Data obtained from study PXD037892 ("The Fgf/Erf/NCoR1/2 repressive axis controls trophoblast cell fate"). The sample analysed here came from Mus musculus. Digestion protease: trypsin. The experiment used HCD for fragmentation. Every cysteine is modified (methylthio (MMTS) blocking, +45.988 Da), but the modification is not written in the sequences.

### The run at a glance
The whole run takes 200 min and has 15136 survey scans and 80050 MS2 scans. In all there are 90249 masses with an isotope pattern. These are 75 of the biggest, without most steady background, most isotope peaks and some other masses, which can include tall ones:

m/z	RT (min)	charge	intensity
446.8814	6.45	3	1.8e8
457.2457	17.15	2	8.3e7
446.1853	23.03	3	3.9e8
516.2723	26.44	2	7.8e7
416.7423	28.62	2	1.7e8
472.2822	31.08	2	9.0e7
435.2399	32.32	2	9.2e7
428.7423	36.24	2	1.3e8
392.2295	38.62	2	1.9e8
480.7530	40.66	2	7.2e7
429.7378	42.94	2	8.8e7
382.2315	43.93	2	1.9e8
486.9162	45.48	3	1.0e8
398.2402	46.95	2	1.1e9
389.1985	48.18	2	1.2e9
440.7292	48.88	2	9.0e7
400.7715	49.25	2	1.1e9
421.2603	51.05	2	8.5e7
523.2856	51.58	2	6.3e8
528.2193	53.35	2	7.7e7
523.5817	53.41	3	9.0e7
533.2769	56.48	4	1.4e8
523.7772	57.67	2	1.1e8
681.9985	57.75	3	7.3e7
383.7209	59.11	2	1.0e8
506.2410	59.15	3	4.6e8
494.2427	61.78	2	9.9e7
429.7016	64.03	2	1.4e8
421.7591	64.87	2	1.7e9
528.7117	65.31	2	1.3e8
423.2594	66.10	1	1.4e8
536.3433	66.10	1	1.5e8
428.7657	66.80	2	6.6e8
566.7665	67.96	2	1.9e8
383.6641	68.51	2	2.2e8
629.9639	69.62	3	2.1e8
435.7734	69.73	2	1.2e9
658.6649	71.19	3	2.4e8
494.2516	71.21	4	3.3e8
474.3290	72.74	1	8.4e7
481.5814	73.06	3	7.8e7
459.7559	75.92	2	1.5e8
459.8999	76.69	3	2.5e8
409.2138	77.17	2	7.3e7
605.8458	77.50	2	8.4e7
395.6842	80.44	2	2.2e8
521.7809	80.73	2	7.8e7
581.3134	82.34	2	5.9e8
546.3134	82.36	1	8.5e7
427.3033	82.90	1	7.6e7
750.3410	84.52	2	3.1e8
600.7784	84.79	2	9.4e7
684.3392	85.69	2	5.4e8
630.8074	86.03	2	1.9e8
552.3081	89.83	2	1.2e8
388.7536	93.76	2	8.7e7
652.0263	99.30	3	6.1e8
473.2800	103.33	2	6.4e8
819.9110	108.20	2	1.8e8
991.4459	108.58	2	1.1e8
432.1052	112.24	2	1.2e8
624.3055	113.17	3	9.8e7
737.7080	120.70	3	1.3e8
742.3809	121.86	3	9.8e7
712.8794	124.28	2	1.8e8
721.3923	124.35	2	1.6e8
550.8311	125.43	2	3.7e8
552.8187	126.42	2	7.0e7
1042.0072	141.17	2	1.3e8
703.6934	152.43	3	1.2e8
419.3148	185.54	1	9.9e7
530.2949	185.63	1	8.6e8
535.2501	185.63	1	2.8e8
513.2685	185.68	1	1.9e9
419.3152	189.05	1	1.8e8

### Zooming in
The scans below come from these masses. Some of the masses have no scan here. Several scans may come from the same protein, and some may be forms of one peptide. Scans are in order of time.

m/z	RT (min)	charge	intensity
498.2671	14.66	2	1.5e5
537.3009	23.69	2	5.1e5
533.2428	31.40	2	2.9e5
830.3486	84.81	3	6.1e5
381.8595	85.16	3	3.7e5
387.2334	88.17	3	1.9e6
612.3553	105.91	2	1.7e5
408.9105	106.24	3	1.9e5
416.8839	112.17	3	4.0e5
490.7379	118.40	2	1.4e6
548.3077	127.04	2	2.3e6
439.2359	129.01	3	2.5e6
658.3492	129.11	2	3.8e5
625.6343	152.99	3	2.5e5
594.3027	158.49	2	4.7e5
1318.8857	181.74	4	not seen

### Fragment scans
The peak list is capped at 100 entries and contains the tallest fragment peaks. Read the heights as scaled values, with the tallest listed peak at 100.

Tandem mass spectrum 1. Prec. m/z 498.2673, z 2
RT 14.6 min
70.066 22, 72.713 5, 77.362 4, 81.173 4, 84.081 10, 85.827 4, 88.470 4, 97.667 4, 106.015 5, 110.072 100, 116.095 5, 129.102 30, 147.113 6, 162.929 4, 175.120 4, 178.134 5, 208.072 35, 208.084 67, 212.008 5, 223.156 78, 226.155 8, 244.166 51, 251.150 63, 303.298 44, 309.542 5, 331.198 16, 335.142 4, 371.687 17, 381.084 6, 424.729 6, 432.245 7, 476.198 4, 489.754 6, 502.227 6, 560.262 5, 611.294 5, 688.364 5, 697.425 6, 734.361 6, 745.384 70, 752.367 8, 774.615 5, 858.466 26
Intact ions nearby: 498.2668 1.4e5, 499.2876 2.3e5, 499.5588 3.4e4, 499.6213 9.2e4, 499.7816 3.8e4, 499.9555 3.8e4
Top candidate: HLGNAATSPK
Probability: 99%
Labelled peaks:
immonium P	70.066
immonium K-NH3	84.081
immonium H	110.072
y1-H2O	129.102
y1	147.113
a2	223.156
y2-H2O	226.155
y2	244.166
b2	251.150
y3	331.198
y4	432.245
precursor-NH3^2	489.754
y7	688.364
b8-H2O	734.361
y8	745.384
b8	752.367
y9	858.466

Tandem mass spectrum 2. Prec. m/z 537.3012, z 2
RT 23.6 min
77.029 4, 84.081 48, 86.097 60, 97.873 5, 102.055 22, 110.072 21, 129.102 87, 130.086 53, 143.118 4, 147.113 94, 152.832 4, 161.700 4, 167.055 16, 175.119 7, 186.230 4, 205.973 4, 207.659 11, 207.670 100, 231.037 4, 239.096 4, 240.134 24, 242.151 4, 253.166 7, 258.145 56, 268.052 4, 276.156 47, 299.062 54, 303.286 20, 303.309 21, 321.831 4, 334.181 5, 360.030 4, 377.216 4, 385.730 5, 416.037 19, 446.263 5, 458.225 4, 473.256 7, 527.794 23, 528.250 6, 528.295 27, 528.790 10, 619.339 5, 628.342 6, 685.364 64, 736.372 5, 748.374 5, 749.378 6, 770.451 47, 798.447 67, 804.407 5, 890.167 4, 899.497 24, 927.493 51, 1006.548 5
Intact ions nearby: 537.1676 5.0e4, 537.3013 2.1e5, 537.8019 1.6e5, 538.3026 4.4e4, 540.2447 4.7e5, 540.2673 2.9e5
Top candidate: LRETQGIEK
Probability: 80%
Next best: another sequence or form, 20%
Labelled peaks:
immonium K-NH3	84.081
immonium L/I	86.097
immonium E	102.055
y1-H2O	129.102
y1-NH3	130.086
y1	147.113
b2-NH3	253.166
y2-H2O	258.145
y2	276.156
b6-H2O^2	334.181
y4	446.263
precursor-H2O^2	528.295
precursor-NH3^2	528.790
b5	628.342
b6	685.364
a7	770.451
b7	798.447
y7	804.407
a8	899.497
b8	927.493

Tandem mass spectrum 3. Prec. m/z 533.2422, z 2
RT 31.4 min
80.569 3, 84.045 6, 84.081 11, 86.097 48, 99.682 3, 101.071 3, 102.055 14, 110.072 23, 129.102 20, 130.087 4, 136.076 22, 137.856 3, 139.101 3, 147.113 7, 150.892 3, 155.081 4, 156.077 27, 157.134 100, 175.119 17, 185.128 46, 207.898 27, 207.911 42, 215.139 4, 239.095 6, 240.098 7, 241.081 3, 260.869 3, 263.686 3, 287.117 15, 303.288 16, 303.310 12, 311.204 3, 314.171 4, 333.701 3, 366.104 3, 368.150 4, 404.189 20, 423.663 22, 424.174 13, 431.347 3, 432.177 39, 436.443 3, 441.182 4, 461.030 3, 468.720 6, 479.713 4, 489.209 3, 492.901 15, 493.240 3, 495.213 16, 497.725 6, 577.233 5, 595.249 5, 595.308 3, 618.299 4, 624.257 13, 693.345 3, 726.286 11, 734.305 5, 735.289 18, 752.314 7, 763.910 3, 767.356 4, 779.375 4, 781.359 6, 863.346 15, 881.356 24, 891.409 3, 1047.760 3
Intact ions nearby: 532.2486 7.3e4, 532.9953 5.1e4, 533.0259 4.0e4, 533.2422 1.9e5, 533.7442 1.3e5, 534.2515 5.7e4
Top candidate: unknown

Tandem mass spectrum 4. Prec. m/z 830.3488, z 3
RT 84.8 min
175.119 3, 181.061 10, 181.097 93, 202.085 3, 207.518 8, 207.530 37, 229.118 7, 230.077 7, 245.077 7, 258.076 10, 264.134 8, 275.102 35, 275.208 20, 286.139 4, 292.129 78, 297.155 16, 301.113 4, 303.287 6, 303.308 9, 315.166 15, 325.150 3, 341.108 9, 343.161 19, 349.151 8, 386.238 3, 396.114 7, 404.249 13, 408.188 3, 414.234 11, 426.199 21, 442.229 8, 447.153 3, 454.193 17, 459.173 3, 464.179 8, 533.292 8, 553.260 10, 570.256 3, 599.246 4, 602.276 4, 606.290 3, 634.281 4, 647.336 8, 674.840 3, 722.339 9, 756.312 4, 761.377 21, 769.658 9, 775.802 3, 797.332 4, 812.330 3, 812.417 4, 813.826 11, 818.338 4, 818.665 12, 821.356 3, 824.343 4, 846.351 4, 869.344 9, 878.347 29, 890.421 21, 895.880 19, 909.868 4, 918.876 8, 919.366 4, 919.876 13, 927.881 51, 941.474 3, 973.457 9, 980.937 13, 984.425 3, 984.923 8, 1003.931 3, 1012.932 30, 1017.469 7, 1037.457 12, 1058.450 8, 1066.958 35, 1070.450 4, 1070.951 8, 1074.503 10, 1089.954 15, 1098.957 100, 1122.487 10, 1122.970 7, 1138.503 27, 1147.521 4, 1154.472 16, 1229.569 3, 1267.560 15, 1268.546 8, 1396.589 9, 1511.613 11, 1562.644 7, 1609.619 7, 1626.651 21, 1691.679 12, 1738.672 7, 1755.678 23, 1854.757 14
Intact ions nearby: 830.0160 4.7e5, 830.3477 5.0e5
Top candidate: unknown

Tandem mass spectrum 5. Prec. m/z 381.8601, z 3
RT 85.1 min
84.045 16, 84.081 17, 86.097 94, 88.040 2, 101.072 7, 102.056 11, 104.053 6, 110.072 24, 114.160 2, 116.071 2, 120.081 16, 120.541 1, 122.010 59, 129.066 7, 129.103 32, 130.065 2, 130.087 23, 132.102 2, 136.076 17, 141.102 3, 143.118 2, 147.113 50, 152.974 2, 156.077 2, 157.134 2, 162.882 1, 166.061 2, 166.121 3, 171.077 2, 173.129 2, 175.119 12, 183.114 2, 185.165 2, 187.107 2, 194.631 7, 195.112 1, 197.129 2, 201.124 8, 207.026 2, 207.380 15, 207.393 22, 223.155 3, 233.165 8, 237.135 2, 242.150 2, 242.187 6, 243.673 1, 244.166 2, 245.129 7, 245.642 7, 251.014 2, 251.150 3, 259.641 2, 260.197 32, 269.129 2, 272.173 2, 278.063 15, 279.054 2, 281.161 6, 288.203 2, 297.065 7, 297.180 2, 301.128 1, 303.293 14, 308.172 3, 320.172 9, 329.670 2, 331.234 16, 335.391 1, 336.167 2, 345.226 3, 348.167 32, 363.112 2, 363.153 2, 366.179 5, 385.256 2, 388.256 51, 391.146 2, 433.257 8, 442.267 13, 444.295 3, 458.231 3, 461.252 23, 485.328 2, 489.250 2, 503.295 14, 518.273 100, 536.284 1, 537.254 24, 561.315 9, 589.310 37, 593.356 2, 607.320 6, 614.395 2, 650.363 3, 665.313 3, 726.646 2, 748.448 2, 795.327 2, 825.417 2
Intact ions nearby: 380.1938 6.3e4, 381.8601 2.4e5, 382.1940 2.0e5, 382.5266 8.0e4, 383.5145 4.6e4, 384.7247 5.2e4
Top candidate: EVHLGACGALK
Probability: 99%
Labelled peaks:
immonium E-H2O	84.045
immonium K-NH3	84.081
immonium L/I	86.097
internal GA-CO	101.072
a1	102.056
immonium H	110.072
internal GA	129.066
y1-H2O	129.103
y1-NH3	130.087
y1	147.113
y3^2	166.121
y4^2	194.631
a2	201.124
internal CG	207.026
internal HL-CO	223.155
internal VH	237.135
internal LGA	242.150
y2-H2O	242.187
internal HL	251.150
b5-H2O^2	259.641
y2	260.197
y5^2	269.129
internal GAC	278.063
internal HLG	308.172
y3	331.234
b3-H2O	348.167
b3	366.179
y4	388.256
internal LGAC	391.146
y9^2	458.231
b4-H2O	461.252
b5-H2O	518.273
b5	536.284
y5	537.254
b6-H2O	589.310
b6	607.320
y7	665.313
b8-H2O	795.327

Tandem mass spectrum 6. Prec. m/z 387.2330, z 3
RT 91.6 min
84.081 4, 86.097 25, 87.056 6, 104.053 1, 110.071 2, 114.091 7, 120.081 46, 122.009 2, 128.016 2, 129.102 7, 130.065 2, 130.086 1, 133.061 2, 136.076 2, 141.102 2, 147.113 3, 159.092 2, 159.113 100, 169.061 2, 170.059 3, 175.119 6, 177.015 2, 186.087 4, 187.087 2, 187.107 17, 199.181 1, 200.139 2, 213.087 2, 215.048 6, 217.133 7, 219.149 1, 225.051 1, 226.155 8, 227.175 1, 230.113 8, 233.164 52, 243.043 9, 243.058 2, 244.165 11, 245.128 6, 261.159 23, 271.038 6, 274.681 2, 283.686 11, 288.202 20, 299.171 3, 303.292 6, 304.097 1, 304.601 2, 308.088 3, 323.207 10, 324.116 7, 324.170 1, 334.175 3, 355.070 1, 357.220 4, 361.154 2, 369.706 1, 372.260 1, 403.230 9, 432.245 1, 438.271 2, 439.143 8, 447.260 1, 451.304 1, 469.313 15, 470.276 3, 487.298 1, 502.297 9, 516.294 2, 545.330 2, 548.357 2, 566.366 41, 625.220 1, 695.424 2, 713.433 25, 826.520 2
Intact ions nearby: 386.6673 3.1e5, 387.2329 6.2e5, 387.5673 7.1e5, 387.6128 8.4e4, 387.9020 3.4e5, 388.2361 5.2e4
Top candidate: none found

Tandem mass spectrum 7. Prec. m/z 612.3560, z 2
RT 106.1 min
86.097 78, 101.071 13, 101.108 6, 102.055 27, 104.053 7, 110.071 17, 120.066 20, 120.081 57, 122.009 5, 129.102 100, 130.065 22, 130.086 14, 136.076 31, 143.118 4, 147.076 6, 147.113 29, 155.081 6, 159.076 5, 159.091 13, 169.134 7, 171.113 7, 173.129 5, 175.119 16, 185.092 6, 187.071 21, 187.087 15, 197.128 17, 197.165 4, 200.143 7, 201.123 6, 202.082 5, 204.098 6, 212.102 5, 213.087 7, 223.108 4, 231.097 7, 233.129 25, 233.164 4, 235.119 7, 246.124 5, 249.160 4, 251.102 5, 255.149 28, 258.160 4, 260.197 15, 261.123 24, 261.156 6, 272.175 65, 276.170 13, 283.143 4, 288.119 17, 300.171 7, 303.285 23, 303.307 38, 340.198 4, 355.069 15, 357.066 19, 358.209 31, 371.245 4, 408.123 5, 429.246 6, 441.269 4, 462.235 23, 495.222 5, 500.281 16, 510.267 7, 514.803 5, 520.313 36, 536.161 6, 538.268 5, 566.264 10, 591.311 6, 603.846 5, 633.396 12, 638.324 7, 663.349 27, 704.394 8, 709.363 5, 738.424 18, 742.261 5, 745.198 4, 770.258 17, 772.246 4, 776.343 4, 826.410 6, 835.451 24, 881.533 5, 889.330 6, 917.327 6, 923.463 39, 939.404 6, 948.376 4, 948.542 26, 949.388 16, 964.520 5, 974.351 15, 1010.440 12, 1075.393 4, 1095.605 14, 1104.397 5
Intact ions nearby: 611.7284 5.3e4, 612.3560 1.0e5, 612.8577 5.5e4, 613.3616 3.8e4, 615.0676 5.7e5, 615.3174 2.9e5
Top candidate: KFISDIPYLK
Probability: 99%
Labelled peaks:
immonium L/I	86.097
a1	101.108
immonium F	120.081
y1-H2O	129.102
y1-NH3	130.086
immonium Y	136.076
y1	147.113
b2-H2O	258.160
y2	260.197
b2	276.170
b3-H2O	371.245
y4	520.313
b5	591.311
precursor-NH3^2	603.846
y5	633.396
b6	704.394
y7	835.451
y8	948.542
b8	964.520
y9	1095.605

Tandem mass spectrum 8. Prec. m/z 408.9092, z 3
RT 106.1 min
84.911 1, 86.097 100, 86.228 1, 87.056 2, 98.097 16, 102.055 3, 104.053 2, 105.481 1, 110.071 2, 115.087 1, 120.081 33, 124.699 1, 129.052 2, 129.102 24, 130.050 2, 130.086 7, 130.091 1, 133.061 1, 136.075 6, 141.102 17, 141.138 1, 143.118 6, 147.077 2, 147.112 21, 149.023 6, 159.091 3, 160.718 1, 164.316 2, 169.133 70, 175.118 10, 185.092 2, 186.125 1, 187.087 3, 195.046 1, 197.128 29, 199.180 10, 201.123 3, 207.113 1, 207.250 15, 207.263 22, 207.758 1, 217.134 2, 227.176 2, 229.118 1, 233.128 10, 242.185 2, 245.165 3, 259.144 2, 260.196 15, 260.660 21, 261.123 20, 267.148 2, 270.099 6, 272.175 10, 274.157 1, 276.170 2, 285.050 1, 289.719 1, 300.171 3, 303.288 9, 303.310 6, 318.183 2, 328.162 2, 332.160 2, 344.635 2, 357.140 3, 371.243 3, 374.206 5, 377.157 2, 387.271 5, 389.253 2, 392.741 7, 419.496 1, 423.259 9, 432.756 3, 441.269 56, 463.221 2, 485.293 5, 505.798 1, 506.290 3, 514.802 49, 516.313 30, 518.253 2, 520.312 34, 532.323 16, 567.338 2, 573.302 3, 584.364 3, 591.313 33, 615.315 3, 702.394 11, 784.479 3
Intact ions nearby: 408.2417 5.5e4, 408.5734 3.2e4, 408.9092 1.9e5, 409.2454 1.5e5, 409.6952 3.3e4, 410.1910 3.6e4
Top candidate: KFISDIPYLK selected as M+1
Probability: 99%
Labelled peaks:
immonium L/I	86.097
immonium F	120.081
y1-H2O	129.102
y1-NH3	130.086
immonium Y	136.075
y1	147.112
b3-H2O^2	186.125
y2-H2O	242.185
b2-NH3	259.144
y2	260.196
y4^2	260.660
b2	276.170
b3-H2O	371.243
internal IPY	374.206
b3	389.253
y3	423.259
internal FISD	463.221
y4	520.312
b5-H2O	573.302
b5	591.313

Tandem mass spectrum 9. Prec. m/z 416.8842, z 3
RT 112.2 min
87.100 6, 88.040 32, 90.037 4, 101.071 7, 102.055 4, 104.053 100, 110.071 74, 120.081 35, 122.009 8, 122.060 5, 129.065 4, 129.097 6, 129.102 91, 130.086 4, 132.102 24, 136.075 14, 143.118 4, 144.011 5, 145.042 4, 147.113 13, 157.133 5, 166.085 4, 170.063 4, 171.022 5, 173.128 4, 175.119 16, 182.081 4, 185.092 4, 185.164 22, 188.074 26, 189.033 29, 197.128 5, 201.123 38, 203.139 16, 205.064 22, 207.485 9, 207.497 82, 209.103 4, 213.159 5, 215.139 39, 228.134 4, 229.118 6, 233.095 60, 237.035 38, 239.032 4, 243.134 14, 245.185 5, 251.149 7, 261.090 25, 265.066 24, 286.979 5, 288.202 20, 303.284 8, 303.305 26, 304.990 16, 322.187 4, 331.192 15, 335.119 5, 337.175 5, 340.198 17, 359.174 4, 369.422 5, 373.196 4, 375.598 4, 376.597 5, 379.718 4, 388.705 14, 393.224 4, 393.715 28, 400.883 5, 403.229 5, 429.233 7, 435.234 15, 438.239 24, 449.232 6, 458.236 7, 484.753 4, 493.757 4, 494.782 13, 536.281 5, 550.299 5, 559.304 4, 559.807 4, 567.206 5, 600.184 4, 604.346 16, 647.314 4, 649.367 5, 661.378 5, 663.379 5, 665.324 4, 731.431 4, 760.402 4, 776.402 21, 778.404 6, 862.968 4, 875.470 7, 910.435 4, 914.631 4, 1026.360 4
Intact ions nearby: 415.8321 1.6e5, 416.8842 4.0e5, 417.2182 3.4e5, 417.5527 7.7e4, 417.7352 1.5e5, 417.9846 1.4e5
Top candidate: MEIVDHALHAL
Probability: 99%
Labelled peaks:
immonium D	88.040
immonium E	102.055
immonium M	104.053
immonium H	110.071
y1	132.102
y2	203.139
a2	233.095
b2	261.090
y3-H2O	322.187
y6^2	331.192
y3	340.198
y7^2	388.705
internal ALHA	393.224
y8-H2O^2	429.233
y8^2	438.239
y9^2	494.782
y10-H2O^2	550.299
y10^2	559.304
y10^2 13C	559.807
y6	661.378
y7	776.402
y8	875.470

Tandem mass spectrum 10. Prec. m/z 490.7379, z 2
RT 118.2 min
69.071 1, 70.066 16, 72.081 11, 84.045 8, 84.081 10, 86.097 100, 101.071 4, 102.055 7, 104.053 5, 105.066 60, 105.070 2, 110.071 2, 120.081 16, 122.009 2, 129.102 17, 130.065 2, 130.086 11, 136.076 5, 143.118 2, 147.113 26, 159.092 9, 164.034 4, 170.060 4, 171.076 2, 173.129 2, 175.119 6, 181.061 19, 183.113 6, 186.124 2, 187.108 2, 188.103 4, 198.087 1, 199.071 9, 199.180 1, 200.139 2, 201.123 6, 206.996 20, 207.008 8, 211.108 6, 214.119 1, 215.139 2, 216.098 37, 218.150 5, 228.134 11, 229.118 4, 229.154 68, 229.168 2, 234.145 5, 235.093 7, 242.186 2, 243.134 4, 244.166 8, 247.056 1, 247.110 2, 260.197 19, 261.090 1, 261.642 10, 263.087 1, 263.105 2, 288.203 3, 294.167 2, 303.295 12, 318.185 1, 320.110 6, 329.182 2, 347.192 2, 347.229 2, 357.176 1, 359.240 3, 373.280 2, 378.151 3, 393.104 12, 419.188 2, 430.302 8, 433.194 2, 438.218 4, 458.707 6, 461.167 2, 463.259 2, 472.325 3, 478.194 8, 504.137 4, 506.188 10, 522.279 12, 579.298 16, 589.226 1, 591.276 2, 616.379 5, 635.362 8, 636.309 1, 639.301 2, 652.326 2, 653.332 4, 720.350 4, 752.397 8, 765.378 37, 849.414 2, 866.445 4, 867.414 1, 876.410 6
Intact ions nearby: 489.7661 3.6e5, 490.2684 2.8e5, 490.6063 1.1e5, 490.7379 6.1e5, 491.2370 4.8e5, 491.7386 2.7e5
Top candidate: SQWCGIIK
Probability: 99%
Labelled peaks:
immonium Q-NH3	84.045
immonium K-NH3	84.081
immonium L/I	86.097
immonium Q	101.071
y1-H2O	129.102
y1-NH3	130.086
y1	147.113
immonium W	159.092
a2	188.103
b2-H2O	198.087
b2-NH3	199.071
b2	216.098
y2-H2O	242.186
y2	260.197
internal CGI	320.110
y3	373.280
internal WCG	393.104
y4	430.302
internal CGII	433.194
internal WCGI	506.188
y5	579.298
y6	765.378
y7-NH3	876.410

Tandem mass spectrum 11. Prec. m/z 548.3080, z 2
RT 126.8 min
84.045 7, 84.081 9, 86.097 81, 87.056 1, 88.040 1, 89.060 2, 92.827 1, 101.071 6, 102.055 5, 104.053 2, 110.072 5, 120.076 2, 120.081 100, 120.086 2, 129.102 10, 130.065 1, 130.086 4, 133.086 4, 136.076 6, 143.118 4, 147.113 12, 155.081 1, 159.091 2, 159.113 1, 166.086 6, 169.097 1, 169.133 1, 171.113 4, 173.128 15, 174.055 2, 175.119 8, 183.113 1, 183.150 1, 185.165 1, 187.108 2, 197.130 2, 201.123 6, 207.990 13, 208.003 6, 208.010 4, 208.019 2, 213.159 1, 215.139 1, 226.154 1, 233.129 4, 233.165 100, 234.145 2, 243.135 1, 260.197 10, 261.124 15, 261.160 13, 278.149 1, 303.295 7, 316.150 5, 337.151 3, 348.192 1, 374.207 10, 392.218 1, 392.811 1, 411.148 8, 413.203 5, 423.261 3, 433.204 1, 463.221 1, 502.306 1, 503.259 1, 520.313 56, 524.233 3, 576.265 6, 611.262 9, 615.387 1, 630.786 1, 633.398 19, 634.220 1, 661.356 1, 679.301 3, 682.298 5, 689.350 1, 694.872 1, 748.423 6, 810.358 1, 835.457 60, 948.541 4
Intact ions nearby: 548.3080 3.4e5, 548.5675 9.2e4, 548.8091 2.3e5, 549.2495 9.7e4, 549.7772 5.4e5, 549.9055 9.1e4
Relative to scan 7, the neutral mass is about 128.10 Da lighter. Shared peaks include that scan's y1, y2, y4, y5, y7 and y8. Shifted by that mass: scan 7's b5 to 463.221 (b4 here).
Top candidate: FISDIPYLK
Probability: 99%
Labelled peaks:
immonium K-NH3	84.081
immonium L/I	86.097
immonium D	88.040
immonium F	120.081
y1-H2O	129.102
y1-NH3	130.086
immonium Y	136.076
y1	147.113
internal IS-CO	173.128
internal IS-H2O	183.113
internal IS	201.123
internal PY-CO	233.129
a2	233.165
y2	260.197
internal PY	261.124
b2	261.160
internal ISD	316.150
b3	348.192
internal IPY	374.207
internal SDIP	413.203
y3	423.261
b4	463.221
y4-H2O	502.306
y4	520.313
y5	633.398
y6	748.423
y7	835.457
y8	948.541

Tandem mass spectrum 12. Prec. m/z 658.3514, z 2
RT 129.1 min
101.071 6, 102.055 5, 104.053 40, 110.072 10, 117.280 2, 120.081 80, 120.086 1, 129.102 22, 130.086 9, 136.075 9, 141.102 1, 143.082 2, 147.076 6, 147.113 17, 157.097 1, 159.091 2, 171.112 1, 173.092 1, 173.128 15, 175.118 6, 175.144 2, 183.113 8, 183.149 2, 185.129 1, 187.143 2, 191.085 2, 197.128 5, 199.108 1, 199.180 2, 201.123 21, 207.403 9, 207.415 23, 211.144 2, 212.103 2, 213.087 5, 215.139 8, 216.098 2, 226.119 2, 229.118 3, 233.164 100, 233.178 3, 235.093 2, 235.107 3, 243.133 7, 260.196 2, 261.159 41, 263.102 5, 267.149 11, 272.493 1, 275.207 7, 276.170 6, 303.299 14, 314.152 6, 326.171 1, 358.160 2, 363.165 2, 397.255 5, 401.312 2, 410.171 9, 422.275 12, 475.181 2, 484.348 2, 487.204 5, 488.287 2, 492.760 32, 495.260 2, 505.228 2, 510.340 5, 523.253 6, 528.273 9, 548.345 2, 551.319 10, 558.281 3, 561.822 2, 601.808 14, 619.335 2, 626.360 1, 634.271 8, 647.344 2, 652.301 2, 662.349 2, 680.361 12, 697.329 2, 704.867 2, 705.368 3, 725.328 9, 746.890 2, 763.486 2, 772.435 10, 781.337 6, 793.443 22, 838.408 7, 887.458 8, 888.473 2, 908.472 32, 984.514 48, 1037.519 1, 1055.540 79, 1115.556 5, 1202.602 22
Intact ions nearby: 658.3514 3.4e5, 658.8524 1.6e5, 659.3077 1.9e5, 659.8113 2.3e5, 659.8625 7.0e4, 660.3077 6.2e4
Top candidate: IFFDIEEFKK
Probability: 99%
Labelled peaks:
immonium E	102.055
immonium F	120.081
y1-H2O	129.102
y1-NH3	130.086
y1	147.113
internal DI-CO	201.123
internal IE-CO	215.139
internal DI	229.118
a2	233.164
internal FD-CO	235.107
internal IE	243.133
b2	261.159
internal FD	263.102
y2	275.207
internal FK	276.170
internal DIE	358.160
internal FFD	410.171
y3	422.275
internal DIEE	487.204
a4	495.260
internal FDIE	505.228
b4	523.253
y8^2	528.273
y4	551.319
y9^2	601.808
y5-H2O	662.349
y5	680.361
y6	793.443
y7	908.472
y8	1055.540
y9	1202.602

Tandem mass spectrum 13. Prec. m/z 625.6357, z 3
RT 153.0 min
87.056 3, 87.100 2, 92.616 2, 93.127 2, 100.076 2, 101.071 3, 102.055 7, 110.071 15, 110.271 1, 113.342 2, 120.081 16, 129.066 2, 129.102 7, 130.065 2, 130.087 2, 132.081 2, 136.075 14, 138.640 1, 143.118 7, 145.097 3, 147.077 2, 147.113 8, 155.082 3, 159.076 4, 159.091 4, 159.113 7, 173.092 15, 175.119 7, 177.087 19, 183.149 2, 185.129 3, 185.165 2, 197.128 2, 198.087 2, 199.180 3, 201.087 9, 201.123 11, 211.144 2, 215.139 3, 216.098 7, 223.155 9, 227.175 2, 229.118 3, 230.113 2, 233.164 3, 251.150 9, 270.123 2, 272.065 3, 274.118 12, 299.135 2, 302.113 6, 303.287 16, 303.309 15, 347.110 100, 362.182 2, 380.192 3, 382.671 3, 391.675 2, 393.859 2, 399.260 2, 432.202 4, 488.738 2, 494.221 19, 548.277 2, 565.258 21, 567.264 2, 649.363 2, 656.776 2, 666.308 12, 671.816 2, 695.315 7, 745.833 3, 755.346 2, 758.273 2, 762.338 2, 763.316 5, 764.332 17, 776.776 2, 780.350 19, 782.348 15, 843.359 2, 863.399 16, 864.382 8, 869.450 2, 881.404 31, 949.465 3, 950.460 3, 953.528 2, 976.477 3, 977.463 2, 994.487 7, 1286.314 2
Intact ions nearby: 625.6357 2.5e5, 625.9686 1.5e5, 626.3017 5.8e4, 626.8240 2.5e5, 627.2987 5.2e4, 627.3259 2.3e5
Top candidate: HIEWESVLTNTAGCLR
Probability: 99%
Labelled peaks:
immonium N	87.056
immonium E	102.055
immonium H	110.071
immonium W	159.091
y1	175.119
a2	223.155
internal TAG	230.113
b2	251.150
b3-H2O	362.182
b3	380.192
b6-H2O^2	382.671
b6^2	391.675
b7-H2O^2	432.202
y9-H2O^2	488.738
y4	494.221
b9^2	548.277
y5	565.258
y6	666.308
b5	695.315
y7-H2O	762.338
y7-NH3	763.316
b6-H2O	764.332
y7	780.350
b6	782.348
b7-H2O	863.399
b7	881.404
b8-H2O	976.477
y9-NH3	977.463
b8	994.487

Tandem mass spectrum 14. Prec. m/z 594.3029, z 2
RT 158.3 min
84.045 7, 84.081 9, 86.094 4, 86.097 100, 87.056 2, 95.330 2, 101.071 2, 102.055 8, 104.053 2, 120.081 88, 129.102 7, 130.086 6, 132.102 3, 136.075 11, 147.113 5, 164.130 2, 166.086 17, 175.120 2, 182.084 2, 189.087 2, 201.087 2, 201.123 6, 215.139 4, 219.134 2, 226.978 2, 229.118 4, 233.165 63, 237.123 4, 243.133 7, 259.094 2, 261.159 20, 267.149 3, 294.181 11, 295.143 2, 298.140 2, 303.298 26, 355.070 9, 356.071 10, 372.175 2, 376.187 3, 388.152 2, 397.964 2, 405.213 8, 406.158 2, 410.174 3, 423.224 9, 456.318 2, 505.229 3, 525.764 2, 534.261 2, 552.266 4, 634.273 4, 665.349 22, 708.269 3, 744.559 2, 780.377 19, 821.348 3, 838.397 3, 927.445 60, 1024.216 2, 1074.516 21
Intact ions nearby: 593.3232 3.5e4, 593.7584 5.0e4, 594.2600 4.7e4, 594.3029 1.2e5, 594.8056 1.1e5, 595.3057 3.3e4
Against scan 12, the neutral mass is about 128.10 Da lighter. Recurring here: that scan's b2 and y1. Moved by the same mass: that scan's y3 to 294.181 (y2 here), y4 to 423.224 (y3 here), y5 to 552.266 (y4 here), y6 to 665.349 (y5 here), y7 to 780.377 (y6 here).
Top candidate: IFFDIEEFK
Probability: 99%
Labelled peaks:
immonium E-H2O	84.045
immonium K-NH3	84.081
immonium L/I	86.097
immonium E	102.055
immonium F	120.081
y1-H2O	129.102
y1-NH3	130.086
y1	147.113
internal DI-CO	201.123
internal IE-CO	215.139
internal DI	229.118
a2	233.165
internal IE	243.133
internal EE	259.094
b2	261.159
internal FF-CO	267.149
y2	294.181
internal FF	295.143
internal IEE	372.175
internal FDI	376.187
internal EEF-H2O	388.152
y3-H2O	405.213
internal EEF	406.158
internal FFD	410.174
y3	423.224
internal FDIE	505.229
y4-H2O	534.261
y4	552.266
y5	665.349
y6	780.377
y7	927.445
y8	1074.516

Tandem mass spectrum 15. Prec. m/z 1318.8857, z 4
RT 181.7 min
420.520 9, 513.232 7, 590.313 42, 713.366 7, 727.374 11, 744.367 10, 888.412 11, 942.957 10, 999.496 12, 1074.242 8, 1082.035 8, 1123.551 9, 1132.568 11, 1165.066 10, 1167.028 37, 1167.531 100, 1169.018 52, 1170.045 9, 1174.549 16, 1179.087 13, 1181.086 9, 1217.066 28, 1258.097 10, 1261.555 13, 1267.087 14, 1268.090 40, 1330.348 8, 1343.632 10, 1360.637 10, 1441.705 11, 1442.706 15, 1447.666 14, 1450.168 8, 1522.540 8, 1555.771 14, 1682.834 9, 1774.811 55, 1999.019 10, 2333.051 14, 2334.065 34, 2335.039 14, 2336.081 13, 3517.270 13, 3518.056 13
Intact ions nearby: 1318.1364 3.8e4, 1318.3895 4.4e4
Top candidate: unidentified

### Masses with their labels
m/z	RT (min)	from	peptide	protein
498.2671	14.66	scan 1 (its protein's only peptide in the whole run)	HLGNAATSPK	Zc3h8 (rests on one peptide)
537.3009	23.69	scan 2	LRETQGIEK (uncertain)	Ctnnd1, if the peptide is right
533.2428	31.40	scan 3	unassigned	-
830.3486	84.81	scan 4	unassigned	-
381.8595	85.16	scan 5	EVHLGACGALK	Ctnnd1
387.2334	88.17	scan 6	unassigned	-
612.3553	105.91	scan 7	KFISDIPYLK	L1td1
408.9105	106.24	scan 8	KFISDIPYLK selected as M+1	L1td1
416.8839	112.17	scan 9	MEIVDHALHAL	Ctnnd1
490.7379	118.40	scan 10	SQWCGIIK	L1td1
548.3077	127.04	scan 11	FISDIPYLK	L1td1
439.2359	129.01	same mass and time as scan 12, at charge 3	IFFDIEEFKK	L1td1
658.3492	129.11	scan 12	IFFDIEEFKK	L1td1
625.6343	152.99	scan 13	HIEWESVLTNTAGCLR	Ctnnd1
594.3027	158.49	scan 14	IFFDIEEFK	L1td1
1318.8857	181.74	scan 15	unassigned	-

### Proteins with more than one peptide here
- Scans 5, 9 and 13: 3 peptides of Catenin delta-1 (Ctnnd1, P30999). These scans cover residues 423-433, 487-497 and 520-535 of its 938 residues. Scan 2 may belong here too.
- Scans 7, 8, 10, 11, 12 and 14: 5 peptides of LINE-1 type transposase domain-containing protein 1 (L1td1, Q587J6). These scans cover residues 723-730 and 757-775 of its 782 residues.